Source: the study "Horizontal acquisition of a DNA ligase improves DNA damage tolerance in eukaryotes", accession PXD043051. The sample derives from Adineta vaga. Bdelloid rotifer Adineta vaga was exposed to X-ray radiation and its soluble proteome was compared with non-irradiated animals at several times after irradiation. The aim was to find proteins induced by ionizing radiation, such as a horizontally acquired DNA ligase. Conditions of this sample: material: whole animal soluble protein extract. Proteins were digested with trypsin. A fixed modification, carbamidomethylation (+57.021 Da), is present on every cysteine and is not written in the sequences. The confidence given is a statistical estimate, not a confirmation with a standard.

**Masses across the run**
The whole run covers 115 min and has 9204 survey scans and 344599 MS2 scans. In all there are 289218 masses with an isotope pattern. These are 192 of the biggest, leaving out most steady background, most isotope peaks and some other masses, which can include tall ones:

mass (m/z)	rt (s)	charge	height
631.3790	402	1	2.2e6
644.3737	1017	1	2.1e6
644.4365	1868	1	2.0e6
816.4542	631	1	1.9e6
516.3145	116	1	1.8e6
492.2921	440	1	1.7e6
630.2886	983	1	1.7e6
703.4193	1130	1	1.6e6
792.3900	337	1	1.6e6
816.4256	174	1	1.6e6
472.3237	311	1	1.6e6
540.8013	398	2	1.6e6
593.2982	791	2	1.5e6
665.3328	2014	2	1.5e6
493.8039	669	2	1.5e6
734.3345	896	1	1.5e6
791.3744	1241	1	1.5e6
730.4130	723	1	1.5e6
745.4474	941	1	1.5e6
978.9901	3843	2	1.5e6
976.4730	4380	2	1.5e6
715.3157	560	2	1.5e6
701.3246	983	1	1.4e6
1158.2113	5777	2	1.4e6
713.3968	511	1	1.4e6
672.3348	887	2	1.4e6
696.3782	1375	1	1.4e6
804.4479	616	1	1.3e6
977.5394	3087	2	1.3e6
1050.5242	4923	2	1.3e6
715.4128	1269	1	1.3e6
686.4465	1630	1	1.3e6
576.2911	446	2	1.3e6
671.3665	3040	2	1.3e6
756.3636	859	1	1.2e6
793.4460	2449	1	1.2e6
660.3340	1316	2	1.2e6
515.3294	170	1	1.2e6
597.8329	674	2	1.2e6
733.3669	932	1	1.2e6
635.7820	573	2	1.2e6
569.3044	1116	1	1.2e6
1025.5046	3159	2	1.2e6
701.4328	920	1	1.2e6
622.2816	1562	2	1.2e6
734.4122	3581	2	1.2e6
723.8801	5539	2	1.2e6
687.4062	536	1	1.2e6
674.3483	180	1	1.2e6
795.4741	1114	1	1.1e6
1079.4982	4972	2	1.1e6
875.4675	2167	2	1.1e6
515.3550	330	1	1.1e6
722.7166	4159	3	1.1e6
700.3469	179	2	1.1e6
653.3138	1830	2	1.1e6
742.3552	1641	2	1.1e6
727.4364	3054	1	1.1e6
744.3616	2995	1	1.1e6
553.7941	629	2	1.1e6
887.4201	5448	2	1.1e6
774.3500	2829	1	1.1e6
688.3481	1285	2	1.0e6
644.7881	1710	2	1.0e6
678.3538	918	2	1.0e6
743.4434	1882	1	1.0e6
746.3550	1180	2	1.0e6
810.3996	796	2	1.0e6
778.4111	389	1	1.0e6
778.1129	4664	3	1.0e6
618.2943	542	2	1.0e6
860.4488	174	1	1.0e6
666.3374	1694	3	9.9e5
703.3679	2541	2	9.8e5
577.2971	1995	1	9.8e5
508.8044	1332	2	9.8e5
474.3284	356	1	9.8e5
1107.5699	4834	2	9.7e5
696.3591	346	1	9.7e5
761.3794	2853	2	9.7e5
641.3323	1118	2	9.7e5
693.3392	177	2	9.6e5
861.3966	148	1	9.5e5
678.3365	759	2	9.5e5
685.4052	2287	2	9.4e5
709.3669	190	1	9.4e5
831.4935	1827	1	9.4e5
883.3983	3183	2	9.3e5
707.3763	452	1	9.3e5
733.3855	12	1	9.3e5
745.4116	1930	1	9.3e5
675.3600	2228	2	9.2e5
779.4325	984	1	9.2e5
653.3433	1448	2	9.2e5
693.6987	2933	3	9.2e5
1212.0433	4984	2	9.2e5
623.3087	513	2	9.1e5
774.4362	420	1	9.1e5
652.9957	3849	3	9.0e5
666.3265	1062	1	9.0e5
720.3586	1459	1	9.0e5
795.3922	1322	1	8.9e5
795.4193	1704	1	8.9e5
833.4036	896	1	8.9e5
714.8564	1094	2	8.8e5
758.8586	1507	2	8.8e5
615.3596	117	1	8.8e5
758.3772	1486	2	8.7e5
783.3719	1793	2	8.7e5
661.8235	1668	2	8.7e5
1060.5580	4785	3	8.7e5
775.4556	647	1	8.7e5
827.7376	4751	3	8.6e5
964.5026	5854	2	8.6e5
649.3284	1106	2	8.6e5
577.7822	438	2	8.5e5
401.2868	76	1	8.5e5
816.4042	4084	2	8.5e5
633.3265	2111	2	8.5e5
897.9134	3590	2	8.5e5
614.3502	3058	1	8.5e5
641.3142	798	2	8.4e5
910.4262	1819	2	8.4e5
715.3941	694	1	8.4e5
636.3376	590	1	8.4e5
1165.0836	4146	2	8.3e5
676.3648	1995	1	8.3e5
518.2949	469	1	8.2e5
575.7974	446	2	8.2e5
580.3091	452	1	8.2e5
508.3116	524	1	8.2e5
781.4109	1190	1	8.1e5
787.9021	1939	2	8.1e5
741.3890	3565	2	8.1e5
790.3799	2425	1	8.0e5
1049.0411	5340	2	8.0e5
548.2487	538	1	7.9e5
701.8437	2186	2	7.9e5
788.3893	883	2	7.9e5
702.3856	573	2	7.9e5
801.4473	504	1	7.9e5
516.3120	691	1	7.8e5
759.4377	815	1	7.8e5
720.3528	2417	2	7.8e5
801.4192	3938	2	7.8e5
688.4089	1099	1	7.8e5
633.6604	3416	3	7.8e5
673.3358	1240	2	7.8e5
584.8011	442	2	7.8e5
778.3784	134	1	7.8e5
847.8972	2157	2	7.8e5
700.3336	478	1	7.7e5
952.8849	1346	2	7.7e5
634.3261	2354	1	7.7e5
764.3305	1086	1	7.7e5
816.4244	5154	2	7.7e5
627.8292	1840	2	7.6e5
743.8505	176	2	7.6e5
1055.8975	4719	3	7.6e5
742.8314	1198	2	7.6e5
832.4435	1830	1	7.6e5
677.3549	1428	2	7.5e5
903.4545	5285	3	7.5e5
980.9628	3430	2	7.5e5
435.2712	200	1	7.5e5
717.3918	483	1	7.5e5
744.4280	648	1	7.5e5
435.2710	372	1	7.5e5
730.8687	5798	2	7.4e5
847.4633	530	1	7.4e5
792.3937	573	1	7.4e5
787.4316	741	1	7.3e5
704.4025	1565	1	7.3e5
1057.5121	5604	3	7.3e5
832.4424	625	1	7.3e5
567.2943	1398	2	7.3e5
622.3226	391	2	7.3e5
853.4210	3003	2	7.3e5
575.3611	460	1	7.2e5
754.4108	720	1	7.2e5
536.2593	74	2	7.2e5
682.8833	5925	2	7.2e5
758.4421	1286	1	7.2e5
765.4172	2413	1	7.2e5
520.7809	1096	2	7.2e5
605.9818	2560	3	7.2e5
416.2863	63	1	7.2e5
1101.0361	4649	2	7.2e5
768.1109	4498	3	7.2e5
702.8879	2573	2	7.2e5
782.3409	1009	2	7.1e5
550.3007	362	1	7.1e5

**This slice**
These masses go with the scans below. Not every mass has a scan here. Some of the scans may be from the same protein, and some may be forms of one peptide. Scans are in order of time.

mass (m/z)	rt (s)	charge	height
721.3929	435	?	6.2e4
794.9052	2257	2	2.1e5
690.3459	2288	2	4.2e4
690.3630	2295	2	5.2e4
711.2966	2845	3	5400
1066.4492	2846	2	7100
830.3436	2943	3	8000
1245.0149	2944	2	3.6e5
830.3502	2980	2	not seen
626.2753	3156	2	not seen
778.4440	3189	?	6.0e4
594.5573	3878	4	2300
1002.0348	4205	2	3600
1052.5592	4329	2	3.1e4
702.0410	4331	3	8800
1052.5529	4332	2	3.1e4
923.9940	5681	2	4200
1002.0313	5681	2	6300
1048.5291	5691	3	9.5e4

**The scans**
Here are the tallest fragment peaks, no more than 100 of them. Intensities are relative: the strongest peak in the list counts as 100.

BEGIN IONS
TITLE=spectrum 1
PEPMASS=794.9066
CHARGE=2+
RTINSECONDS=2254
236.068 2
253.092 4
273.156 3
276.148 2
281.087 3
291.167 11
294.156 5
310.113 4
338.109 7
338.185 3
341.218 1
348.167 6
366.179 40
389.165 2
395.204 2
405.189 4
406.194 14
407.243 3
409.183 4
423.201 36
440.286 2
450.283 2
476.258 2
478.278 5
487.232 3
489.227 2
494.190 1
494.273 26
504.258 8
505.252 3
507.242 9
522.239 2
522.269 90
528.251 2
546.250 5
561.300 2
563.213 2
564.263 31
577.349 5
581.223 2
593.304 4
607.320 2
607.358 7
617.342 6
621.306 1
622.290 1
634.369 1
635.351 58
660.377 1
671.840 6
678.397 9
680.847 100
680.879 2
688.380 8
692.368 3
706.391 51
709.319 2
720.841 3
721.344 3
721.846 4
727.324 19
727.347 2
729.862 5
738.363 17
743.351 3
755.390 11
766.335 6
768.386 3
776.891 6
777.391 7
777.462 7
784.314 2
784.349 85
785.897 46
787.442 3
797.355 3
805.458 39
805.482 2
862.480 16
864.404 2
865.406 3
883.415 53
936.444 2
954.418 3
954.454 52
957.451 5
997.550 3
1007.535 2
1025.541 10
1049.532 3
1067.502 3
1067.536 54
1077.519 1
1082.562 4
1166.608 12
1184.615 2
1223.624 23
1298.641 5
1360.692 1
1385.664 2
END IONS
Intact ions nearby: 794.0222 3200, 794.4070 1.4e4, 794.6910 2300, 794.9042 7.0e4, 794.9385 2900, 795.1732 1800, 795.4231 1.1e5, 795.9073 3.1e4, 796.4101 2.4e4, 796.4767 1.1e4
Suggested sequence: LDHGVLAVGYGTDSGK (confident)
Protein: G-protein coupled receptors family 1 profile domain-containing protein (XAT740_LOCUS12859, A0A814GB74, Adineta ricciae)
Peak assignments: 253.092 internal DH; 273.156 y3-H2O; 291.167 y3; 294.156 internal HGV; 310.113 internal DHG; 338.185 a3; 341.218 internal GVLA; 348.167 b3-H2O; 366.179 b3; 389.165 y4-NH3; 395.204 a4; 405.189 b4-H2O; 406.194 y4; 407.243 internal HGVL; 409.183 internal DHGV; 423.201 b4; 489.227 y5-H2O; 494.273 a5; 504.258 b5-H2O; 507.242 y5; 522.269 b5; 546.250 y6-H2O; 564.263 y6; 607.358 a6; 617.342 b6-H2O; 635.351 b6; 671.840 y14-H2O²⁺; 678.397 a7; 680.847 y14²⁺; 688.380 b7-H2O; 706.391 b7; 709.319 y7-H2O; 721.846 b15²⁺; 727.324 y7; 738.363 y15²⁺; 766.335 y8-H2O; 777.462 a8; 784.349 y8; 785.897 p-H2O²⁺; 787.442 b8-H2O; 805.458 b8; 862.480 b9; 865.406 y9-H2O; 883.415 y9; 936.444 y10-H2O; 954.454 y10; 997.550 a10; 1007.535 b10-H2O; 1025.541 b10; 1049.532 y11-H2O; 1067.536 y11; 1082.562 b11; 1166.608 y12; 1223.624 y13; 1298.641 b13; 1360.692 y14; 1385.664 b14

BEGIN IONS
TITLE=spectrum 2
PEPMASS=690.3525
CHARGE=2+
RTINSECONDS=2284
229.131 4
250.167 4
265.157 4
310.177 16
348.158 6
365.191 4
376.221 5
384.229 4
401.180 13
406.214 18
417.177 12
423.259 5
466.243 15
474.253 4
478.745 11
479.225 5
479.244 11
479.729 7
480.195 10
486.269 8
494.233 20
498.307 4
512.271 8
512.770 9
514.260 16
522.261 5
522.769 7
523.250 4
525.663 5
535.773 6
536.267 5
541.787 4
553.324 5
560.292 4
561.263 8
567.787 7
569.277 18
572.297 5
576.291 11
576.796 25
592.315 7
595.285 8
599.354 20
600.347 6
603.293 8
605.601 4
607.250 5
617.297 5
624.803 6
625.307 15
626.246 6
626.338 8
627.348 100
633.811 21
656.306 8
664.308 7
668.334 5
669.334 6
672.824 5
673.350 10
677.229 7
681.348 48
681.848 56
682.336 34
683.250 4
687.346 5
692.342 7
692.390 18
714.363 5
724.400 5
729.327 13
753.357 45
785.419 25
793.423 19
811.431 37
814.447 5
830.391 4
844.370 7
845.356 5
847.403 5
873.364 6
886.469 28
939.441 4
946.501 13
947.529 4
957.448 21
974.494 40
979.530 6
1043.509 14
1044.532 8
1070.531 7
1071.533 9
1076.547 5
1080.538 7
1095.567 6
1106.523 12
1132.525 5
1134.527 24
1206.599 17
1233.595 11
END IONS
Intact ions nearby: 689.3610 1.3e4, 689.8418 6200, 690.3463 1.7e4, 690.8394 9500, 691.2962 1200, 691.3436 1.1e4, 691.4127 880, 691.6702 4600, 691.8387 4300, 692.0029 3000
Suggested sequence: IDAGHTSFQLYK (confident)
Protein: G-protein coupled receptors family 1 profile domain-containing protein (XAT740_LOCUS12859, A0A814GB74, Adineta ricciae)
Peak assignments: 310.177 y2; 423.259 y3; 466.243 a5; 479.225 b9²⁺; 494.233 b5; 512.271 y8²⁺; 512.770 y8²⁺ iso1; 535.773 b10²⁺; 567.787 y10-NH3²⁺; 576.291 y10²⁺; 595.285 b6; 617.297 b11²⁺; 624.803 y11-H2O²⁺; 625.307 y11-NH3²⁺; 633.811 y11²⁺; 664.308 b7-H2O; 681.348 p-H2O²⁺; 681.848 p-NH3²⁺; 785.419 y6; 886.469 y7; 939.441 b9-H2O; 957.448 b9; 1070.531 b10; 1071.533 b10 iso1; 1080.538 y9; 1233.595 b11

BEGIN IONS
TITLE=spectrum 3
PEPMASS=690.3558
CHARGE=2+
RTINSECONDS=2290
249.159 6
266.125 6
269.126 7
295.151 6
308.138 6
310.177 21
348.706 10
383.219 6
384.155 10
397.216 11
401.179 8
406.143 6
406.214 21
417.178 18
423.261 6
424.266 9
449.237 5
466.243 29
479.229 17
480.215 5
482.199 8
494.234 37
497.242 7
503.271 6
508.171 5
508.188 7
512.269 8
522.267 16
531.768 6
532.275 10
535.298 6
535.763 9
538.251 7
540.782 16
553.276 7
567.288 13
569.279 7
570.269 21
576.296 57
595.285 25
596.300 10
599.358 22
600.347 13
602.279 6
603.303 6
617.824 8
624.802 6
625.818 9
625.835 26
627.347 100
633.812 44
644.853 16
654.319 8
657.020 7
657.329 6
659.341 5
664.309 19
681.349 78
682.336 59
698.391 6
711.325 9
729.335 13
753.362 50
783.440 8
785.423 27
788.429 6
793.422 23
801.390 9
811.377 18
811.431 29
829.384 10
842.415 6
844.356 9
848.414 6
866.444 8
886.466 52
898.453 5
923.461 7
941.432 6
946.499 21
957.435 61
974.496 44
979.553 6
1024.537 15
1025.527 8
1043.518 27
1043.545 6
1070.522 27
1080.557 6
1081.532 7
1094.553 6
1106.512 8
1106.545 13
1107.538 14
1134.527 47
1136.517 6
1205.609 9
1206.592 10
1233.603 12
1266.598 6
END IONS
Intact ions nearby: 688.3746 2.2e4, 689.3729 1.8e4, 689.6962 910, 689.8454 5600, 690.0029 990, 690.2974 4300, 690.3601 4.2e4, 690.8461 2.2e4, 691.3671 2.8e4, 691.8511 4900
The same precursor as scan 2 and at about the same time. The peaks in common include that scan's y2, y3, y6, y7, y8²⁺, y9, y10²⁺ and y11²⁺.
Suggested sequence: IDAGHTSFQLYK (confident)
Protein: G-protein coupled receptors family 1 profile domain-containing protein (XAT740_LOCUS12859, A0A814GB74, Adineta ricciae)
Peak assignments: 266.125 internal AGH; 310.177 y2; 423.261 y3; 466.243 a5; 479.229 b9²⁺; 494.234 b5; 512.269 y8²⁺; 531.768 y9-H2O²⁺; 535.763 b10²⁺; 540.782 y9²⁺; 567.288 y10-H2O²⁺; 576.296 y10²⁺; 595.285 b6; 624.802 y11-H2O²⁺; 633.812 y11²⁺; 664.309 b7-H2O; 681.349 p-H2O²⁺; 698.391 y5; 785.423 y6; 801.390 a8; 811.377 b8-H2O; 829.384 b8; 886.466 y7; 957.435 b9; 1070.522 b10; 1080.557 y9; 1233.603 b11; 1266.598 y11

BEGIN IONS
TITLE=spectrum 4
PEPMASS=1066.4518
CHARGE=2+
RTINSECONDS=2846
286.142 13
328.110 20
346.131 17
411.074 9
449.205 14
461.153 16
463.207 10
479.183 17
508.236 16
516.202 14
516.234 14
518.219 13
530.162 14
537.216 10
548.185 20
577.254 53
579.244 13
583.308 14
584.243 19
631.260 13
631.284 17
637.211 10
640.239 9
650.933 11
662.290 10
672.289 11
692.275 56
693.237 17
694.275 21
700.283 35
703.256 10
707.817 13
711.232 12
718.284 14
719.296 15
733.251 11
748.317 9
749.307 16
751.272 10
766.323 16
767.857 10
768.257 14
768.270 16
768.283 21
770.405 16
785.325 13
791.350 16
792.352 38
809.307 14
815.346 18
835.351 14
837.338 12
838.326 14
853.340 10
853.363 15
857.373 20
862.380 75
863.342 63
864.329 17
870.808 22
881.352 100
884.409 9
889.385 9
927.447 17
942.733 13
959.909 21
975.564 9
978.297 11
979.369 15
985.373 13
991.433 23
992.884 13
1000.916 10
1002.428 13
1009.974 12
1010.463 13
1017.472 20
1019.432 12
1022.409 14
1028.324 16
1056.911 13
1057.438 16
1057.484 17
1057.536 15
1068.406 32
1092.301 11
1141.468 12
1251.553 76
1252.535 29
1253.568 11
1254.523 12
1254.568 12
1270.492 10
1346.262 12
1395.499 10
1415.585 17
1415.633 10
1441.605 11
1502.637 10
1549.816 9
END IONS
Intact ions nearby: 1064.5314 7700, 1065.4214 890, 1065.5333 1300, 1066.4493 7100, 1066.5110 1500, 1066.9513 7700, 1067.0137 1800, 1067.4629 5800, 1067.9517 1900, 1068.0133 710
Suggested sequence: GIDTEDSYPYEAVDNQCR (confident)
Protein: G-protein coupled receptors family 1 profile domain-containing protein (XAT740_LOCUS12859, A0A814GB74, Adineta ricciae)
Peak assignments: 286.142 b3; 461.153 internal DTED; 463.207 y3; 516.234 b5; 577.254 y4; 631.260 b6; 692.275 y5; 700.283 b7-H2O; 707.817 y11²⁺; 718.284 b7; 791.350 y6; 853.363 a8; 862.380 y7; 863.342 b8-H2O; 881.352 b8; 991.433 y8; 1057.438 p-H2O²⁺; 1141.468 b10; 1251.553 y10; 1270.492 b11

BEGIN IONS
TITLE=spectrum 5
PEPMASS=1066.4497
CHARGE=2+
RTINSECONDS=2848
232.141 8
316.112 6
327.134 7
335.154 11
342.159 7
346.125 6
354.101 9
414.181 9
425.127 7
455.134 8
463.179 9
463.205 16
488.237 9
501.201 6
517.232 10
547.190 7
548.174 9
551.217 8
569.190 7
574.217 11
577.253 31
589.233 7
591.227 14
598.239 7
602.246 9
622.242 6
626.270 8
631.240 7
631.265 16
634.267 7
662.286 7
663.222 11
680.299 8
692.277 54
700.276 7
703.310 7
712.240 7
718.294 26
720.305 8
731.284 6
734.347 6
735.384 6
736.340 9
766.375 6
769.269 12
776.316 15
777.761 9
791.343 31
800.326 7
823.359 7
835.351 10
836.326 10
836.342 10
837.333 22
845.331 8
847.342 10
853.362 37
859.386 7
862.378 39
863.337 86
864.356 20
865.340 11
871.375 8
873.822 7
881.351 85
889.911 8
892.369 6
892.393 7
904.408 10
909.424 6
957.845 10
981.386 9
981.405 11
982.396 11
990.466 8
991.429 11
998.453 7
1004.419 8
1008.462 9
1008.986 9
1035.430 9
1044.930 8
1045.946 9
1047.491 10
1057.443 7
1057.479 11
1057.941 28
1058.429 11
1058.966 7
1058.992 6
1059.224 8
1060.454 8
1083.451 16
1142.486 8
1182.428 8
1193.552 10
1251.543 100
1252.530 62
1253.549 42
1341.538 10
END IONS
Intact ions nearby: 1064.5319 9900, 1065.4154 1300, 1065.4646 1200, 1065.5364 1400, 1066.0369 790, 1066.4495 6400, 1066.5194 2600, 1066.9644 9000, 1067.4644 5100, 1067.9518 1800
Same precursor as scan 4 and at about the same time. The peaks in common include that scan's b8, y3, y4, y5, y6, y7, y8 and y10.
Suggested sequence: GIDTEDSYPYEAVDNQCR (confident)
Protein: G-protein coupled receptors family 1 profile domain-containing protein (XAT740_LOCUS12859, A0A814GB74, Adineta ricciae)
Peak assignments: 335.154 y2; 346.125 internal DTE; 463.179 internal DSYP; 463.205 y3; 577.253 y4; 626.270 y10²⁺; 631.265 b6; 692.277 y5; 700.276 b7-H2O; 718.294 b7; 791.343 y6; 800.326 y13-NH3²⁺; 853.362 a8; 862.378 y7; 863.337 b8-H2O; 864.356 y14-H2O²⁺; 881.351 b8; 981.386 y16²⁺; 991.429 y8; 1057.443 p-H2O²⁺; 1057.941 p-NH3²⁺; 1251.543 y10; 1341.538 b12

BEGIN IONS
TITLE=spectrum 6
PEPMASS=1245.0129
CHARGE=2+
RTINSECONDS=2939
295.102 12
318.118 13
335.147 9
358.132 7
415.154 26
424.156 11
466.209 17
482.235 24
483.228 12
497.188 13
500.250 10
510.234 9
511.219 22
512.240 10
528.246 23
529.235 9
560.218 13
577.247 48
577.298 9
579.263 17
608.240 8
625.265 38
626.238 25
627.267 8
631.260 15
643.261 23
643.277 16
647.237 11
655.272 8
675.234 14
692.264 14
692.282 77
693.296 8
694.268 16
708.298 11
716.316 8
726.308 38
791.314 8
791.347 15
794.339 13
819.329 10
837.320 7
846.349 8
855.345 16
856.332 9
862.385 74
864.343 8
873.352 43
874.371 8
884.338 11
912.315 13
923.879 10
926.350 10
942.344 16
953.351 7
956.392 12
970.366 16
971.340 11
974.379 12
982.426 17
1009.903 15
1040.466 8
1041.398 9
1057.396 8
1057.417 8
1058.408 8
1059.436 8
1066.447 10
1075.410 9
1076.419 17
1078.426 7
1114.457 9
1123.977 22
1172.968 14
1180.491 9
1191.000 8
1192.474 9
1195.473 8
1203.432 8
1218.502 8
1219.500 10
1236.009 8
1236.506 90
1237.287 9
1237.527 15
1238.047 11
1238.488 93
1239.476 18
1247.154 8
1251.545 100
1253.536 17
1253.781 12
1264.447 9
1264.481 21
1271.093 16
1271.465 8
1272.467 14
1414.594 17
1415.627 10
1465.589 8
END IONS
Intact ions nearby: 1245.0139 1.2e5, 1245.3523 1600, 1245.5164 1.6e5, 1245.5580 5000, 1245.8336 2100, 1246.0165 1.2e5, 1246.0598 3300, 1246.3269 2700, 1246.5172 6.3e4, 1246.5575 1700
Relative to scan 4, the neutral mass is about 357.12 Da heavier. Recurring here: that scan's y4, y5, y6, y7 and y10. Moved by the same mass: scan 4's b3 to 643.261 (b6 here), b5 to 873.352 (b8 here), b7 to 1075.410 (b10 here), b8 to 1238.488 (b11 here).
Suggested sequence: ENNGIDTEDSYPYEAVDNQCR (confident)
Protein: G-protein coupled receptors family 1 profile domain-containing protein (XAT740_LOCUS12859, A0A814GB74, Adineta ricciae)
Peak assignments: 318.118 y2-NH3; 335.147 y2; 358.132 b3; 415.154 b4; 510.234 b5-H2O; 511.219 b5-NH3; 528.246 b5; 560.218 y4-NH3; 577.247 y4; 625.265 b6-H2O; 626.238 b6-NH3; 643.261 b6; 692.282 y5; 726.308 b7-H2O; 791.347 y6; 855.345 b8-H2O; 856.332 b8-NH3; 862.385 y7; 864.343 y14-H2O²⁺; 873.352 b8; 923.879 y15²⁺; 970.366 b9-H2O; 971.340 b9-NH3; 1057.417 b10-H2O; 1058.408 b10-NH3; 1066.447 y18²⁺; 1075.410 b10; 1114.457 y19-H2O²⁺; 1180.491 y20²⁺; 1236.009 p-H2O²⁺; 1236.506 p-NH3²⁺; 1238.488 b11; 1251.545 y10; 1414.594 y11

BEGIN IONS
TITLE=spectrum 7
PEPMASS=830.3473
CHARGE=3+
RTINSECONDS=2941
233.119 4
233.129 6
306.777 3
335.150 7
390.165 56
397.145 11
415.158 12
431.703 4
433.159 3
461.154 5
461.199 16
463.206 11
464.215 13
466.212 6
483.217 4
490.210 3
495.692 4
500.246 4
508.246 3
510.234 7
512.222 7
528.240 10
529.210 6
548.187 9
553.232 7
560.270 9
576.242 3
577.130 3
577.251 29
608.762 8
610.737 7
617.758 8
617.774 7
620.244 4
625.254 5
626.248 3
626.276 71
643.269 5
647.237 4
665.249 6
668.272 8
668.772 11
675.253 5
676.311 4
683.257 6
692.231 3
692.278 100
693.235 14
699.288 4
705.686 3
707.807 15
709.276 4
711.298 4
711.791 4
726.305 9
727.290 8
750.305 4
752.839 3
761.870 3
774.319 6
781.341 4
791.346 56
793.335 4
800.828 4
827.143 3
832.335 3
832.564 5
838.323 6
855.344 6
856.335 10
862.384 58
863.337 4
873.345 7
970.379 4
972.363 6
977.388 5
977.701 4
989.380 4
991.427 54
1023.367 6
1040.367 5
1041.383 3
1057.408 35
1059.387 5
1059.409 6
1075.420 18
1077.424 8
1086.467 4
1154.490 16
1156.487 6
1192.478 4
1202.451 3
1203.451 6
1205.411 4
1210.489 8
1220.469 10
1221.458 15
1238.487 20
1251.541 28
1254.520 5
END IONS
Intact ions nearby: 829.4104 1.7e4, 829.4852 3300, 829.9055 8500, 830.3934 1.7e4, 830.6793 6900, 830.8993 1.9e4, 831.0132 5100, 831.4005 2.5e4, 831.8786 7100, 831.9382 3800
The same neutral mass as scan 6, in a different charge state and at about the same time. The peaks in common include scan 6's b10, b11, y2, y4, y5, y6, y7 and y10.
Suggested sequence: ENNGIDTEDSYPYEAVDNQCR (confident)
Protein: G-protein coupled receptors family 1 profile domain-containing protein (XAT740_LOCUS12859, A0A814GB74, Adineta ricciae)
Peak assignments: 335.150 y2; 390.165 internal PYE; 397.145 b4-H2O; 415.158 b4; 433.159 internal TEDS; 461.154 internal DTED; 463.206 y3; 500.246 a5; 510.234 b5-H2O; 528.240 b5; 553.232 internal YPYE; 560.270 internal PYEAV; 577.251 y4; 617.758 y10-NH3²⁺; 625.254 b6-H2O; 626.248 b6-NH3; 626.276 y10²⁺; 643.269 b6; 675.253 y5-NH3; 692.278 y5; 699.288 y11-NH3²⁺; 707.807 y11²⁺; 711.298 y18³⁺; 726.305 b7-H2O; 727.290 b7-NH3; 774.319 y6-NH3; 791.346 y6; 855.344 b8-H2O; 856.335 b8-NH3; 862.384 y7; 970.379 b9-H2O; 991.427 y8; 1057.408 b10-H2O; 1075.420 b10; 1154.490 y9; 1210.489 a11; 1220.469 b11-H2O; 1221.458 b11-NH3; 1238.487 b11; 1251.541 y10

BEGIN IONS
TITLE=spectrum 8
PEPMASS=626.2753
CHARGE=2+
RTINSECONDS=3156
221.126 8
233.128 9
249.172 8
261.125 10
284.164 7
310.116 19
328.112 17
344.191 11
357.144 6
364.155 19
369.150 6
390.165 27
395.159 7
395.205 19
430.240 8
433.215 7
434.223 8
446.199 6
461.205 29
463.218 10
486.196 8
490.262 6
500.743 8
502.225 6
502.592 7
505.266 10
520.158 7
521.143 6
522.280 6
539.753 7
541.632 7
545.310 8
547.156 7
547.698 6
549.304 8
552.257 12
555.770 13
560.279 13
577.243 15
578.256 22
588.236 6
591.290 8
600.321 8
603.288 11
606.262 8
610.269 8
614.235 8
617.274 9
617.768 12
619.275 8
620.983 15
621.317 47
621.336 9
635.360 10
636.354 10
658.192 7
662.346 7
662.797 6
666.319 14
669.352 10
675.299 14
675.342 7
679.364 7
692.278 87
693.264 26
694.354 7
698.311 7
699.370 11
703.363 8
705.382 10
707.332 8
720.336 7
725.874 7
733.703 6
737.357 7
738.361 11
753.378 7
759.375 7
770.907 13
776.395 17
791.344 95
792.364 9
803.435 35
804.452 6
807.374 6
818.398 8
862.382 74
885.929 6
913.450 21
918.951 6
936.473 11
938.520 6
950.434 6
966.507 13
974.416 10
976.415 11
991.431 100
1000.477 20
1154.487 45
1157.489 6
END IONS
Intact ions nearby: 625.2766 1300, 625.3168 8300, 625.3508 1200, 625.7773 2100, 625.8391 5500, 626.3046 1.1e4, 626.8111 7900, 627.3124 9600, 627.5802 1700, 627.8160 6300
Relative to scan 5, this peptide measures about 880.35 Da lighter. Shared peaks include scan 5's y4, y5, y6, y7 and y8.
Suggested sequence: PYEAVDNQCR (confident)
Protein: G-protein coupled receptors family 1 profile domain-containing protein (XAT740_LOCUS12859, A0A814GB74, Adineta ricciae)
Peak assignments: 233.128 a2; 261.125 b2; 390.165 b3; 461.205 b4; 463.218 internal YEAV; 560.279 b5; 577.243 y4; 617.274 p-H2O²⁺; 617.768 p-NH3²⁺; 675.299 b6; 692.278 y5; 791.344 y6; 862.382 y7; 991.431 y8; 1154.487 y9

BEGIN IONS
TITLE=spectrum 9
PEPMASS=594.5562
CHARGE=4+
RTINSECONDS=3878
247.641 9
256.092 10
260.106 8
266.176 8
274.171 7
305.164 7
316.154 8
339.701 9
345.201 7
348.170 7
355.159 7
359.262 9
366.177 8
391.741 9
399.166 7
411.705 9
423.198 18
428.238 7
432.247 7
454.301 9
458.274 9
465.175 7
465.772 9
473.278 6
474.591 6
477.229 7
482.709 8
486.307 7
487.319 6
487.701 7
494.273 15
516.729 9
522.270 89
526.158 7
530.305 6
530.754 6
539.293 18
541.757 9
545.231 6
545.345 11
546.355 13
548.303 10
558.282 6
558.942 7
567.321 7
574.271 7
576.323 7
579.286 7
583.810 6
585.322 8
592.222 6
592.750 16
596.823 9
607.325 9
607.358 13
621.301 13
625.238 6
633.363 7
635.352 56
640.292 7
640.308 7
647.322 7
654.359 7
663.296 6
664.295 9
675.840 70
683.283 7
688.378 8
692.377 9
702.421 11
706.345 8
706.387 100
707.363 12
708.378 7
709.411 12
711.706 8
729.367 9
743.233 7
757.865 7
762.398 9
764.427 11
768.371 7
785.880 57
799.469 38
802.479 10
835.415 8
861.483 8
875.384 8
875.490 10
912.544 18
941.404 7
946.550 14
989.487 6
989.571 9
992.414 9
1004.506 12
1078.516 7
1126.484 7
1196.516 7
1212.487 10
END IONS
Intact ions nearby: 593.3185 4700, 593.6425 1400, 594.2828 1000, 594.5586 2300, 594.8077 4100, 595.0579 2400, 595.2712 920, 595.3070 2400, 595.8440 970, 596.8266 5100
Suggested sequence: LDHGVLAVGYGTDS(-h2o)GKDYWLVK (tentative) / LDHGVLAVGYGTDSGKD(-h2o)YWLVK (doubtful) / LDHGVLAVGYGT(-h2o)DSGKDYWLVK (doubtful)
Same sequence; the site is what is uncertain.
Protein: G-protein coupled receptors family 1 profile domain-containing protein (XAT740_LOCUS12859, A0A814GB74, Adineta ricciae)
Peak assignments for the first candidate: 348.170 b3-H2O; 359.262 y3; 366.177 b3; 423.198 b4; 465.175 internal DYW; 494.273 a5; 522.270 b5; 539.293 y9²⁺; 545.345 y4; 607.358 a6; 635.352 b6; 647.322 y11²⁺; 675.840 y12²⁺; 688.378 b7-H2O; 706.387 b7; 768.371 b16-NH3²⁺; 785.880 y14²⁺; 835.415 y15²⁺

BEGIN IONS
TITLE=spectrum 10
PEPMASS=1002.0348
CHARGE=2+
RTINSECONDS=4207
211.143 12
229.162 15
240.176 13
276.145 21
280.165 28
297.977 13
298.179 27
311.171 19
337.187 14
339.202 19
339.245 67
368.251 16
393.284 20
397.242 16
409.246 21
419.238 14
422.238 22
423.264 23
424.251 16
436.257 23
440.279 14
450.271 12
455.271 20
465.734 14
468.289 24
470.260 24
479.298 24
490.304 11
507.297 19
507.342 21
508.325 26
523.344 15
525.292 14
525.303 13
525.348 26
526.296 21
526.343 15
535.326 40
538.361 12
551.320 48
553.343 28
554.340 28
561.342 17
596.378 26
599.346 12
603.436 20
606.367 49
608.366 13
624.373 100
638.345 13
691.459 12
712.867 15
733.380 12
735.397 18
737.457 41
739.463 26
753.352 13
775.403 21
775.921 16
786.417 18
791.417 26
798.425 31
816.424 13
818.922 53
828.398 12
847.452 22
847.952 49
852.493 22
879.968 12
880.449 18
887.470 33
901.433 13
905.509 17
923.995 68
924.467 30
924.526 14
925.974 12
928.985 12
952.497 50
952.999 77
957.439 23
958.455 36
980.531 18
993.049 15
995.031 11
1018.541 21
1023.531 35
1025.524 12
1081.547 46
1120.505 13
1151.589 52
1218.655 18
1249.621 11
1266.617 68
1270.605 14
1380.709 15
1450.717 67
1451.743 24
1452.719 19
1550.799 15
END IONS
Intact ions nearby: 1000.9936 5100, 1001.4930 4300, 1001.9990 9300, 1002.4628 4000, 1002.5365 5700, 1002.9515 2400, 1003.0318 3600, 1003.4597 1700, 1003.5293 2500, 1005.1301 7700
Relative to scan 3, this peptide measures about 623.36 Da heavier. Recurring here: scan 3's y3 and y11. Shifted by that mass, divided by the ion's charge: that scan's b6 to 1218.655 (b13 here), b10²⁺ to 847.452 (b17²⁺ here).
Suggested sequence: VGPISVAIDAGHTSFQLYK (confident)
Protein: G-protein coupled receptors family 1 profile domain-containing protein (XAT740_LOCUS12859, A0A814GB74, Adineta ricciae)
Peak assignments: 280.165 internal PIS-H2O; 298.179 internal PIS; 423.264 y3; 436.257 b5-H2O; 535.326 b6-H2O; 551.320 y4; 553.343 b6; 596.378 a7; 606.367 b7-H2O; 624.373 b7; 737.457 b8; 775.403 y14²⁺; 818.922 y15²⁺; 847.452 b17²⁺; 852.493 b9; 905.509 b10-H2O; 923.995 y17²⁺; 928.985 b18²⁺; 952.497 y18²⁺; 952.999 y18²⁺ iso1; 980.531 b11; 1023.531 y8; 1151.589 y10; 1218.655 b13; 1266.617 y11; 1450.717 y13

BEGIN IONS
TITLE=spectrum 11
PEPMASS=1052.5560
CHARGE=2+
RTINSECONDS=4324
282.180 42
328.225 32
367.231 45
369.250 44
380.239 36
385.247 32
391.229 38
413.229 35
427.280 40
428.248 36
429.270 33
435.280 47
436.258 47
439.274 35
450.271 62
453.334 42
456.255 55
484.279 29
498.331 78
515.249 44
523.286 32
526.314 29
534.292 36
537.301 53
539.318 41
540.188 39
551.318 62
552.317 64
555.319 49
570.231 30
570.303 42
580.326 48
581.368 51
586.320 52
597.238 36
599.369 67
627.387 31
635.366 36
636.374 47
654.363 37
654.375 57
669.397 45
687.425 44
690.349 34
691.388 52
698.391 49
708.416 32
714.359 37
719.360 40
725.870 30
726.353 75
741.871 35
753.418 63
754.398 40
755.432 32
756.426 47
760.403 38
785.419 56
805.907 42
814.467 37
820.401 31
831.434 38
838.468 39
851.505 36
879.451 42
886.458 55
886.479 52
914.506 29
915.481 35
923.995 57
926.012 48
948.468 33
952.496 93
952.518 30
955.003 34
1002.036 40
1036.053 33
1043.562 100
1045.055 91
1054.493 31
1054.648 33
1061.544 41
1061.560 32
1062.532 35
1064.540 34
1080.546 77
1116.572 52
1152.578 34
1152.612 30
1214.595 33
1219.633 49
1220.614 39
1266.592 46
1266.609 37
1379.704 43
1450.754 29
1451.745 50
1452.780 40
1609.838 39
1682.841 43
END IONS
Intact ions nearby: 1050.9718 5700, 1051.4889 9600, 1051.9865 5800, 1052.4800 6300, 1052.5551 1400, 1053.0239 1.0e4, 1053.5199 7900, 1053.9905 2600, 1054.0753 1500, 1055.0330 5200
Compared with scan 10, the neutral mass is about 101.04 Da heavier. Recurring here: scan 10's y4, y11, y17²⁺ and y18²⁺. Shifted by that mass: scan 10's b6 to 654.375 (b7 here).
Suggested sequence: TVGPISVAIDAGHTSFQLYK (confident)
Protein: G-protein coupled receptors family 1 profile domain-containing protein (XAT740_LOCUS12859, A0A814GB74, Adineta ricciae)
Peak assignments: 367.231 internal VGPI; 450.271 b5-H2O; 534.292 y4-NH3; 537.301 b6-H2O; 551.318 y4; 555.319 b6; 581.368 internal PISVAI; 636.374 b7-H2O; 654.375 b7; 690.349 y12²⁺; 698.391 y5; 725.870 y13²⁺; 785.419 y6; 886.458 y7; 915.481 y17-NH3²⁺; 923.995 y17²⁺; 952.496 y18²⁺; 1002.036 y19²⁺; 1043.562 p-H2O²⁺; 1062.532 y9-H2O; 1080.546 y9; 1266.609 y11; 1379.704 y12; 1450.754 y13

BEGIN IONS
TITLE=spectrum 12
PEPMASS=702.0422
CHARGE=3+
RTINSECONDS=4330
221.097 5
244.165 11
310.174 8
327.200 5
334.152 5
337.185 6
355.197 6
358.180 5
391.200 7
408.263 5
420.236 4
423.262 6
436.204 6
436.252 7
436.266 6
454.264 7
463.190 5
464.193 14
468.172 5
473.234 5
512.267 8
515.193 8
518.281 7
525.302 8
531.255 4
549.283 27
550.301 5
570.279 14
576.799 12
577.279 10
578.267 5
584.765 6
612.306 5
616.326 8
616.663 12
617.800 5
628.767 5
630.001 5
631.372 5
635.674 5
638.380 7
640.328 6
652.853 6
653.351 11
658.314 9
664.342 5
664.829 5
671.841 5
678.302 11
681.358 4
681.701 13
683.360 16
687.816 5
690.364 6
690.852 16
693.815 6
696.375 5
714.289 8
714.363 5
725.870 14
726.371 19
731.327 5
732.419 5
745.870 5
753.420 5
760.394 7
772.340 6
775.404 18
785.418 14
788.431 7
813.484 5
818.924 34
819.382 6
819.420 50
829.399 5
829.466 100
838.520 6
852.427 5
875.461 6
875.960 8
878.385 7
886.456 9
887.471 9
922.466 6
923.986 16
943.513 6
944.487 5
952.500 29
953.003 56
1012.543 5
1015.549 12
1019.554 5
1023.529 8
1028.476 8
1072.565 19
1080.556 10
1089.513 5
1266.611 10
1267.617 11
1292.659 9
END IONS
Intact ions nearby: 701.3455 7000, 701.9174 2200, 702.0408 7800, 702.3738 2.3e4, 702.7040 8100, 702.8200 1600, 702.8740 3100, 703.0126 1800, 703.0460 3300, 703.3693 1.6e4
The same neutral mass as scan 11, in a different charge state and at about the same time. Shared peaks include scan 11's y6, y7, y9, y11, y13²⁺, y17²⁺ and y18²⁺.
Suggested sequence: TVGPISVAIDAGHTSFQLYK (confident)
Protein: G-protein coupled receptors family 1 profile domain-containing protein (XAT740_LOCUS12859, A0A814GB74, Adineta ricciae)
Peak assignments: 310.174 y2; 327.200 a4; 337.185 b4-H2O; 355.197 b4; 423.262 y3; 512.267 y8²⁺; 616.326 y17³⁺; 616.663 y17³⁺ iso1; 681.358 y5-NH3; 696.375 p-NH3³⁺; 725.870 y13²⁺; 726.371 y13²⁺ iso1; 775.404 y14²⁺; 785.418 y6; 818.924 y15²⁺; 819.420 y15²⁺ iso1; 875.461 y16²⁺; 875.960 y16²⁺ iso1; 886.456 y7; 923.986 y17²⁺; 952.500 y18²⁺; 953.003 y18²⁺ iso1; 1023.529 y8; 1080.556 y9; 1266.611 y11; 1267.617 y11 iso1

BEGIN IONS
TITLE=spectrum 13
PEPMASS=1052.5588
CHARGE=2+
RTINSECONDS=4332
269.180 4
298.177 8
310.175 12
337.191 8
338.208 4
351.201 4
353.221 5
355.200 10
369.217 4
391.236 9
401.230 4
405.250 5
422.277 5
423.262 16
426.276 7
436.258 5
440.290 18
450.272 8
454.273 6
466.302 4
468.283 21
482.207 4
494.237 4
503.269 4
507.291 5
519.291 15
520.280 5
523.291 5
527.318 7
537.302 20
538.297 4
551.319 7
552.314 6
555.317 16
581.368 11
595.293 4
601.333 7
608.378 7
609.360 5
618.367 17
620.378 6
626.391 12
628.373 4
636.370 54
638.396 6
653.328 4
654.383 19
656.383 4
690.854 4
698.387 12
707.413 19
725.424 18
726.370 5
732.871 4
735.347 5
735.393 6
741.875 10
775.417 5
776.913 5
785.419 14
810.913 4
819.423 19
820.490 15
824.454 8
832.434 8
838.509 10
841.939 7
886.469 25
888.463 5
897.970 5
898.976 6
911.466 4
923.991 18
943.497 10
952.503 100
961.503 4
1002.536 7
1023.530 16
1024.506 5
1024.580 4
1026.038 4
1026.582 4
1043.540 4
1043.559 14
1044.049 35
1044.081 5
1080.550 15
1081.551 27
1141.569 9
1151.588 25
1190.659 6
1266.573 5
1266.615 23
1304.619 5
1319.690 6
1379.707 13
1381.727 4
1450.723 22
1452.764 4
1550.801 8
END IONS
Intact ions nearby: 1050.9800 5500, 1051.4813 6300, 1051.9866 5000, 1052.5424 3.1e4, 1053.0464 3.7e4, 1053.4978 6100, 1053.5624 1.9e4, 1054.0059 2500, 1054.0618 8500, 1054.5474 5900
Same neutral mass as scan 12, at another charge and at about the same time. The peaks in common include that scan's y6, y7, y8, y9, y11, y14²⁺, y17²⁺ and y18²⁺.
Suggested sequence: TVGPISVAIDAGHTSFQLYK (confident)
Protein: G-protein coupled receptors family 1 profile domain-containing protein (XAT740_LOCUS12859, A0A814GB74, Adineta ricciae)
Peak assignments: 298.177 internal PIS; 310.175 y2; 337.191 b4-H2O; 355.200 b4; 405.250 y3-H2O; 423.262 y3; 440.290 a5; 450.272 b5-H2O; 468.283 b5; 527.318 a6; 537.302 b6-H2O; 551.319 y4; 555.317 b6; 581.368 internal PISVAI; 626.391 a7; 636.370 b7-H2O; 654.383 b7; 698.387 y5; 707.413 b8-H2O; 725.424 b8; 775.417 y14²⁺; 785.419 y6; 820.490 b9-H2O; 832.434 b17-H2O²⁺; 838.509 b9; 886.469 y7; 897.970 b18²⁺; 923.991 y17²⁺; 943.497 y18-H2O²⁺; 952.503 y18²⁺; 1023.530 y8; 1024.580 b11; 1043.559 p-H2O²⁺; 1044.049 p-NH3²⁺; 1080.550 y9; 1151.588 y10; 1266.615 y11; 1319.690 b14; 1379.707 y12; 1450.723 y13

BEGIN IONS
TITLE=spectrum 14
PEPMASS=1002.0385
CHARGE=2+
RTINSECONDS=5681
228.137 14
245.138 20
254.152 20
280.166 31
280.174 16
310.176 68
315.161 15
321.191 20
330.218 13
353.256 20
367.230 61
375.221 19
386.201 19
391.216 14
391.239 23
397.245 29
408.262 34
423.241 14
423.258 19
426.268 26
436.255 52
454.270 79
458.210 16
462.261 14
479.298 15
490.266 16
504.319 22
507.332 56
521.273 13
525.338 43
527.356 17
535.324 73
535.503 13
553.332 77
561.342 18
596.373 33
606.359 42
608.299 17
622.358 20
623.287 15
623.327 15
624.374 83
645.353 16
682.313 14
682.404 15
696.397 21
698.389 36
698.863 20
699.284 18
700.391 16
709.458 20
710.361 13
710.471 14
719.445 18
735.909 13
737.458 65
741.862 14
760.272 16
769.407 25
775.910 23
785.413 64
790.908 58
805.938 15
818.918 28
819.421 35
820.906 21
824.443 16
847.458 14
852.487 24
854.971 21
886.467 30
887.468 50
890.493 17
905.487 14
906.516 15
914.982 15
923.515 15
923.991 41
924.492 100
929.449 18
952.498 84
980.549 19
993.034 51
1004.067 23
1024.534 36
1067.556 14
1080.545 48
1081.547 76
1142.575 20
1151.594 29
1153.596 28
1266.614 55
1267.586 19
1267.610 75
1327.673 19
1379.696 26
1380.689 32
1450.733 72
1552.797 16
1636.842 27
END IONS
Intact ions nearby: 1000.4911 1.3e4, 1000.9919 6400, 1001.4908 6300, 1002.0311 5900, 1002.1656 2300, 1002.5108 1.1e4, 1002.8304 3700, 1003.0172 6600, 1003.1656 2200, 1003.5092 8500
The same precursor as scan 10, but 25 min later. Shared peaks include that scan's b17²⁺, y3, y10, y11, y13, y15²⁺, y17²⁺ and y18²⁺.
Suggested sequence: VGPISVAIDAGHTSFQLYK (confident)
Protein: G-protein coupled receptors family 1 profile domain-containing protein (XAT740_LOCUS12859, A0A814GB74, Adineta ricciae)
Peak assignments: 254.152 b3; 310.176 y2; 367.230 b4; 397.245 internal PISV; 423.258 y3; 436.255 b5-H2O; 454.270 b5; 525.338 a6; 535.324 b6-H2O; 553.332 b6; 606.359 b7-H2O; 624.374 b7; 698.389 y5; 709.458 a8; 719.445 b8-H2O; 737.458 b8; 785.413 y6; 790.908 b16²⁺; 818.918 y15²⁺; 819.421 y15²⁺ iso1; 847.458 b17²⁺; 852.487 b9; 886.467 y7; 914.982 y17-H2O²⁺; 923.515 b10; 923.991 y17²⁺; 952.498 y18²⁺; 980.549 b11; 993.034 p-H2O²⁺; 1080.545 y9; 1151.594 y10; 1266.614 y11; 1267.610 y11 iso1; 1379.696 y12; 1380.689 y12 iso1; 1450.733 y13; 1636.842 y15

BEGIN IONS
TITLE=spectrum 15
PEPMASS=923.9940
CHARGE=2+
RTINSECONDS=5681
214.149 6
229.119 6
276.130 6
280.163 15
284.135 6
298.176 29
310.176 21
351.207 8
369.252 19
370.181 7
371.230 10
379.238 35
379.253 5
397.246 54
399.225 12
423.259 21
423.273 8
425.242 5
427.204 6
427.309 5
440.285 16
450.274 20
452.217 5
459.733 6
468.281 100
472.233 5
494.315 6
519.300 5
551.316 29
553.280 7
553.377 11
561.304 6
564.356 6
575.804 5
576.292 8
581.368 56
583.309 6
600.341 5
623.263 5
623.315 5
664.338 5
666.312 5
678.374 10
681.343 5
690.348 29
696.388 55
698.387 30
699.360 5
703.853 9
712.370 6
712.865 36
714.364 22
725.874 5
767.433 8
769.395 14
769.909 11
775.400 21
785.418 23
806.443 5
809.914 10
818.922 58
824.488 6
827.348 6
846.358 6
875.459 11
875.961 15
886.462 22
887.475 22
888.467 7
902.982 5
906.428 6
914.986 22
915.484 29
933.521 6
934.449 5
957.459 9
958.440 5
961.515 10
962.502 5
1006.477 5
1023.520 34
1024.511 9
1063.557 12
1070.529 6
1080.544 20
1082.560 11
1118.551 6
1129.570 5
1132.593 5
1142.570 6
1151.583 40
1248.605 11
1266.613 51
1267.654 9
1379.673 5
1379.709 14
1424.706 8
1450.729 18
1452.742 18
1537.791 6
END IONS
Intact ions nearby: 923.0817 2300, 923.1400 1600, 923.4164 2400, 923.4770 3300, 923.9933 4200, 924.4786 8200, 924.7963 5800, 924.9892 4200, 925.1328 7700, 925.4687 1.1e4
Compared with scan 10, the neutral mass is about 156.08 Da lighter. The peaks in common include scan 10's y3, y4, y8, y10, y11, y13, y14²⁺ and y15²⁺. Moved by the same mass, divided by the ion's charge: that scan's b7 to 468.281 (b5 here), b8 to 581.368 (b6 here), b17²⁺ to 769.395 (b15²⁺ here).
Suggested sequence: PISVAIDAGHTSFQLYK (confident)
Protein: G-protein coupled receptors family 1 profile domain-containing protein (XAT740_LOCUS12859, A0A814GB74, Adineta ricciae)
Peak assignments: 229.119 internal ID; 280.163 b3-H2O; 298.176 b3; 310.176 y2; 369.252 a4; 371.230 internal ISVA; 379.238 b4-H2O; 397.246 b4; 399.225 internal VAID; 423.259 y3; 440.285 a5; 450.274 b5-H2O; 468.281 b5; 551.316 y4; 576.292 y10²⁺; 581.368 b6; 678.374 b7-H2O; 681.343 y12-H2O²⁺; 690.348 y12²⁺; 696.388 b7; 698.387 y5; 703.853 b14-H2O²⁺; 712.865 b14²⁺; 725.874 y13²⁺; 767.433 b8; 769.395 b15²⁺; 775.400 y14²⁺; 785.418 y6; 806.443 b9-H2O; 809.914 y15-H2O²⁺; 818.922 y15²⁺; 875.459 y16²⁺; 875.961 y16²⁺ iso1; 886.462 y7; 914.986 p-H2O²⁺; 915.484 p-NH3²⁺; 961.515 b10; 1023.520 y8; 1080.544 y9; 1151.583 y10; 1248.605 y11-H2O; 1266.613 y11; 1379.709 y12; 1424.706 b14; 1450.729 y13; 1537.791 b15

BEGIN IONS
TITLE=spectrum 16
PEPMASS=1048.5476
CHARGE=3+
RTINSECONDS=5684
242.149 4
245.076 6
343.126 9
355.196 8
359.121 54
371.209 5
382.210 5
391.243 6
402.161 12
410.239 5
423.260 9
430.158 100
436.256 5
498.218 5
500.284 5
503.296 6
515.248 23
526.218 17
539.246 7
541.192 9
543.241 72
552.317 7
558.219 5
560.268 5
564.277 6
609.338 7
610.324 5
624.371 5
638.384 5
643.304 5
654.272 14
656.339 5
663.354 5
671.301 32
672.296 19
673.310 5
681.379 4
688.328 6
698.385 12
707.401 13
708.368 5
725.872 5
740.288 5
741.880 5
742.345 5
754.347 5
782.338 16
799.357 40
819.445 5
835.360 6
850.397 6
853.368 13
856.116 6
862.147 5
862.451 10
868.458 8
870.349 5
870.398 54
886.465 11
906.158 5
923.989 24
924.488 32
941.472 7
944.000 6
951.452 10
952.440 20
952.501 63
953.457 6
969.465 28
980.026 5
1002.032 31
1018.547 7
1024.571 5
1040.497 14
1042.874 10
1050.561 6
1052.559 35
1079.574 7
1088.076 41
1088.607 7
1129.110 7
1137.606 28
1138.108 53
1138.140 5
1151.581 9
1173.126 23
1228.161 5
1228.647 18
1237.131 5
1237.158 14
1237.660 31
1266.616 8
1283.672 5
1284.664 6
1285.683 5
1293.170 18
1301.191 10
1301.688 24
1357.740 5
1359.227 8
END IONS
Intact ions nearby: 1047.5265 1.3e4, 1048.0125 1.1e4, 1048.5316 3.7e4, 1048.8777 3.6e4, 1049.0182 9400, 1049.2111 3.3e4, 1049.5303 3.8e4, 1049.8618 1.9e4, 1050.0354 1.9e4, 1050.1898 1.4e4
Compared with scan 12, the neutral mass is about 1039.52 Da heavier. The peaks in common include scan 12's y3, y7, y11, y13²⁺, y17²⁺ and y18²⁺.
Suggested sequence: DENALQQAVATVGPISVAIDAGHTSFQLYK (confident)
Protein: G-protein coupled receptors family 1 profile domain-containing protein (XAT740_LOCUS12859, A0A814GB74, Adineta ricciae)
Peak assignments: 242.149 internal LQ; 245.076 b2; 355.196 internal TVGP; 359.121 b3; 402.161 a4; 423.260 y3; 430.158 b4; 515.248 a5; 526.218 b5-NH3; 543.241 b5; 643.304 a6; 654.272 b6-NH3; 671.301 b6; 698.385 y5; 725.872 y13²⁺; 782.338 b7-NH3; 799.357 b7; 853.368 b8-NH3; 868.458 y7-H2O; 870.398 b8; 886.465 y7; 923.989 y17²⁺; 924.488 y17²⁺ iso1; 941.472 a9; 944.000 y18-NH3²⁺; 951.452 b9-H2O; 952.440 b9-NH3; 952.501 y18²⁺; 969.465 b9; 1002.032 y19²⁺; 1040.497 b10; 1042.874 p-NH3³⁺; 1052.559 y20²⁺; 1079.574 y21-NH3²⁺; 1088.076 y21²⁺; 1129.110 y22-NH3²⁺; 1137.606 y22²⁺; 1138.108 y22²⁺ iso1; 1151.581 y10; 1173.126 y23²⁺; 1228.161 y24-H2O²⁺; 1228.647 y24-NH3²⁺; 1237.158 y24²⁺; 1237.660 y24²⁺ iso1; 1266.616 y11; 1301.191 y25²⁺; 1301.688 y25²⁺ iso1; 1357.740 y26²⁺

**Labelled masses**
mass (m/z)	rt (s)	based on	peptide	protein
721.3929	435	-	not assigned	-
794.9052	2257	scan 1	LDHGVLAVGYGTDSGK	G-protein coupled receptors family 1 profile domain-containing protein (A0A814GB74)
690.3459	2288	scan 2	IDAGHTSFQLYK	G-protein coupled receptors family 1 profile domain-containing protein (A0A814GB74)
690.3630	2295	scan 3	IDAGHTSFQLYK	G-protein coupled receptors family 1 profile domain-containing protein (A0A814GB74)
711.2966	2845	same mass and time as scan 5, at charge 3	GIDTEDSYPYEAVDNQCR	G-protein coupled receptors family 1 profile domain-containing protein (A0A814GB74)
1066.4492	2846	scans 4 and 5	GIDTEDSYPYEAVDNQCR	G-protein coupled receptors family 1 profile domain-containing protein (A0A814GB74)
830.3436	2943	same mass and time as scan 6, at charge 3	ENNGIDTEDSYPYEAVDNQCR	G-protein coupled receptors family 1 profile domain-containing protein (A0A814GB74)
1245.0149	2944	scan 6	ENNGIDTEDSYPYEAVDNQCR	G-protein coupled receptors family 1 profile domain-containing protein (A0A814GB74)
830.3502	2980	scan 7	ENNGIDTEDSYPYEAVDNQCR	G-protein coupled receptors family 1 profile domain-containing protein (A0A814GB74)
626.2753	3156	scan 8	PYEAVDNQCR	G-protein coupled receptors family 1 profile domain-containing protein (A0A814GB74)
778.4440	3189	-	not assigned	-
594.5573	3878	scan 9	LDHGVLAVGYGTDS(-h2o)GKDYWLVK (site uncertain)	G-protein coupled receptors family 1 profile domain-containing protein (A0A814GB74)
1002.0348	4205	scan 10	VGPISVAIDAGHTSFQLYK	G-protein coupled receptors family 1 profile domain-containing protein (A0A814GB74)
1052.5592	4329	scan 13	TVGPISVAIDAGHTSFQLYK	G-protein coupled receptors family 1 profile domain-containing protein (A0A814GB74)
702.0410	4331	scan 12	TVGPISVAIDAGHTSFQLYK	G-protein coupled receptors family 1 profile domain-containing protein (A0A814GB74)
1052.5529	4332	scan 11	TVGPISVAIDAGHTSFQLYK	G-protein coupled receptors family 1 profile domain-containing protein (A0A814GB74)
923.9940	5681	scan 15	PISVAIDAGHTSFQLYK	G-protein coupled receptors family 1 profile domain-containing protein (A0A814GB74)
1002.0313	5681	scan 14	VGPISVAIDAGHTSFQLYK	G-protein coupled receptors family 1 profile domain-containing protein (A0A814GB74)
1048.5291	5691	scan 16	DENALQQAVATVGPISVAIDAGHTSFQLYK	G-protein coupled receptors family 1 profile domain-containing protein (A0A814GB74)

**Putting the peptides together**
- Scans 1, 2, 3, 4, 5, 6, 7, 8, 9, 10, 11, 12, 13, 14, 15 and 16: 10 peptides of G-protein coupled receptors family 1 profile domain-containing protein (XAT740_LOCUS12859, A0A814GB74, Adineta ricciae). These scans cover residues 195-215, 235-264 and 278-299 of its 806 residues.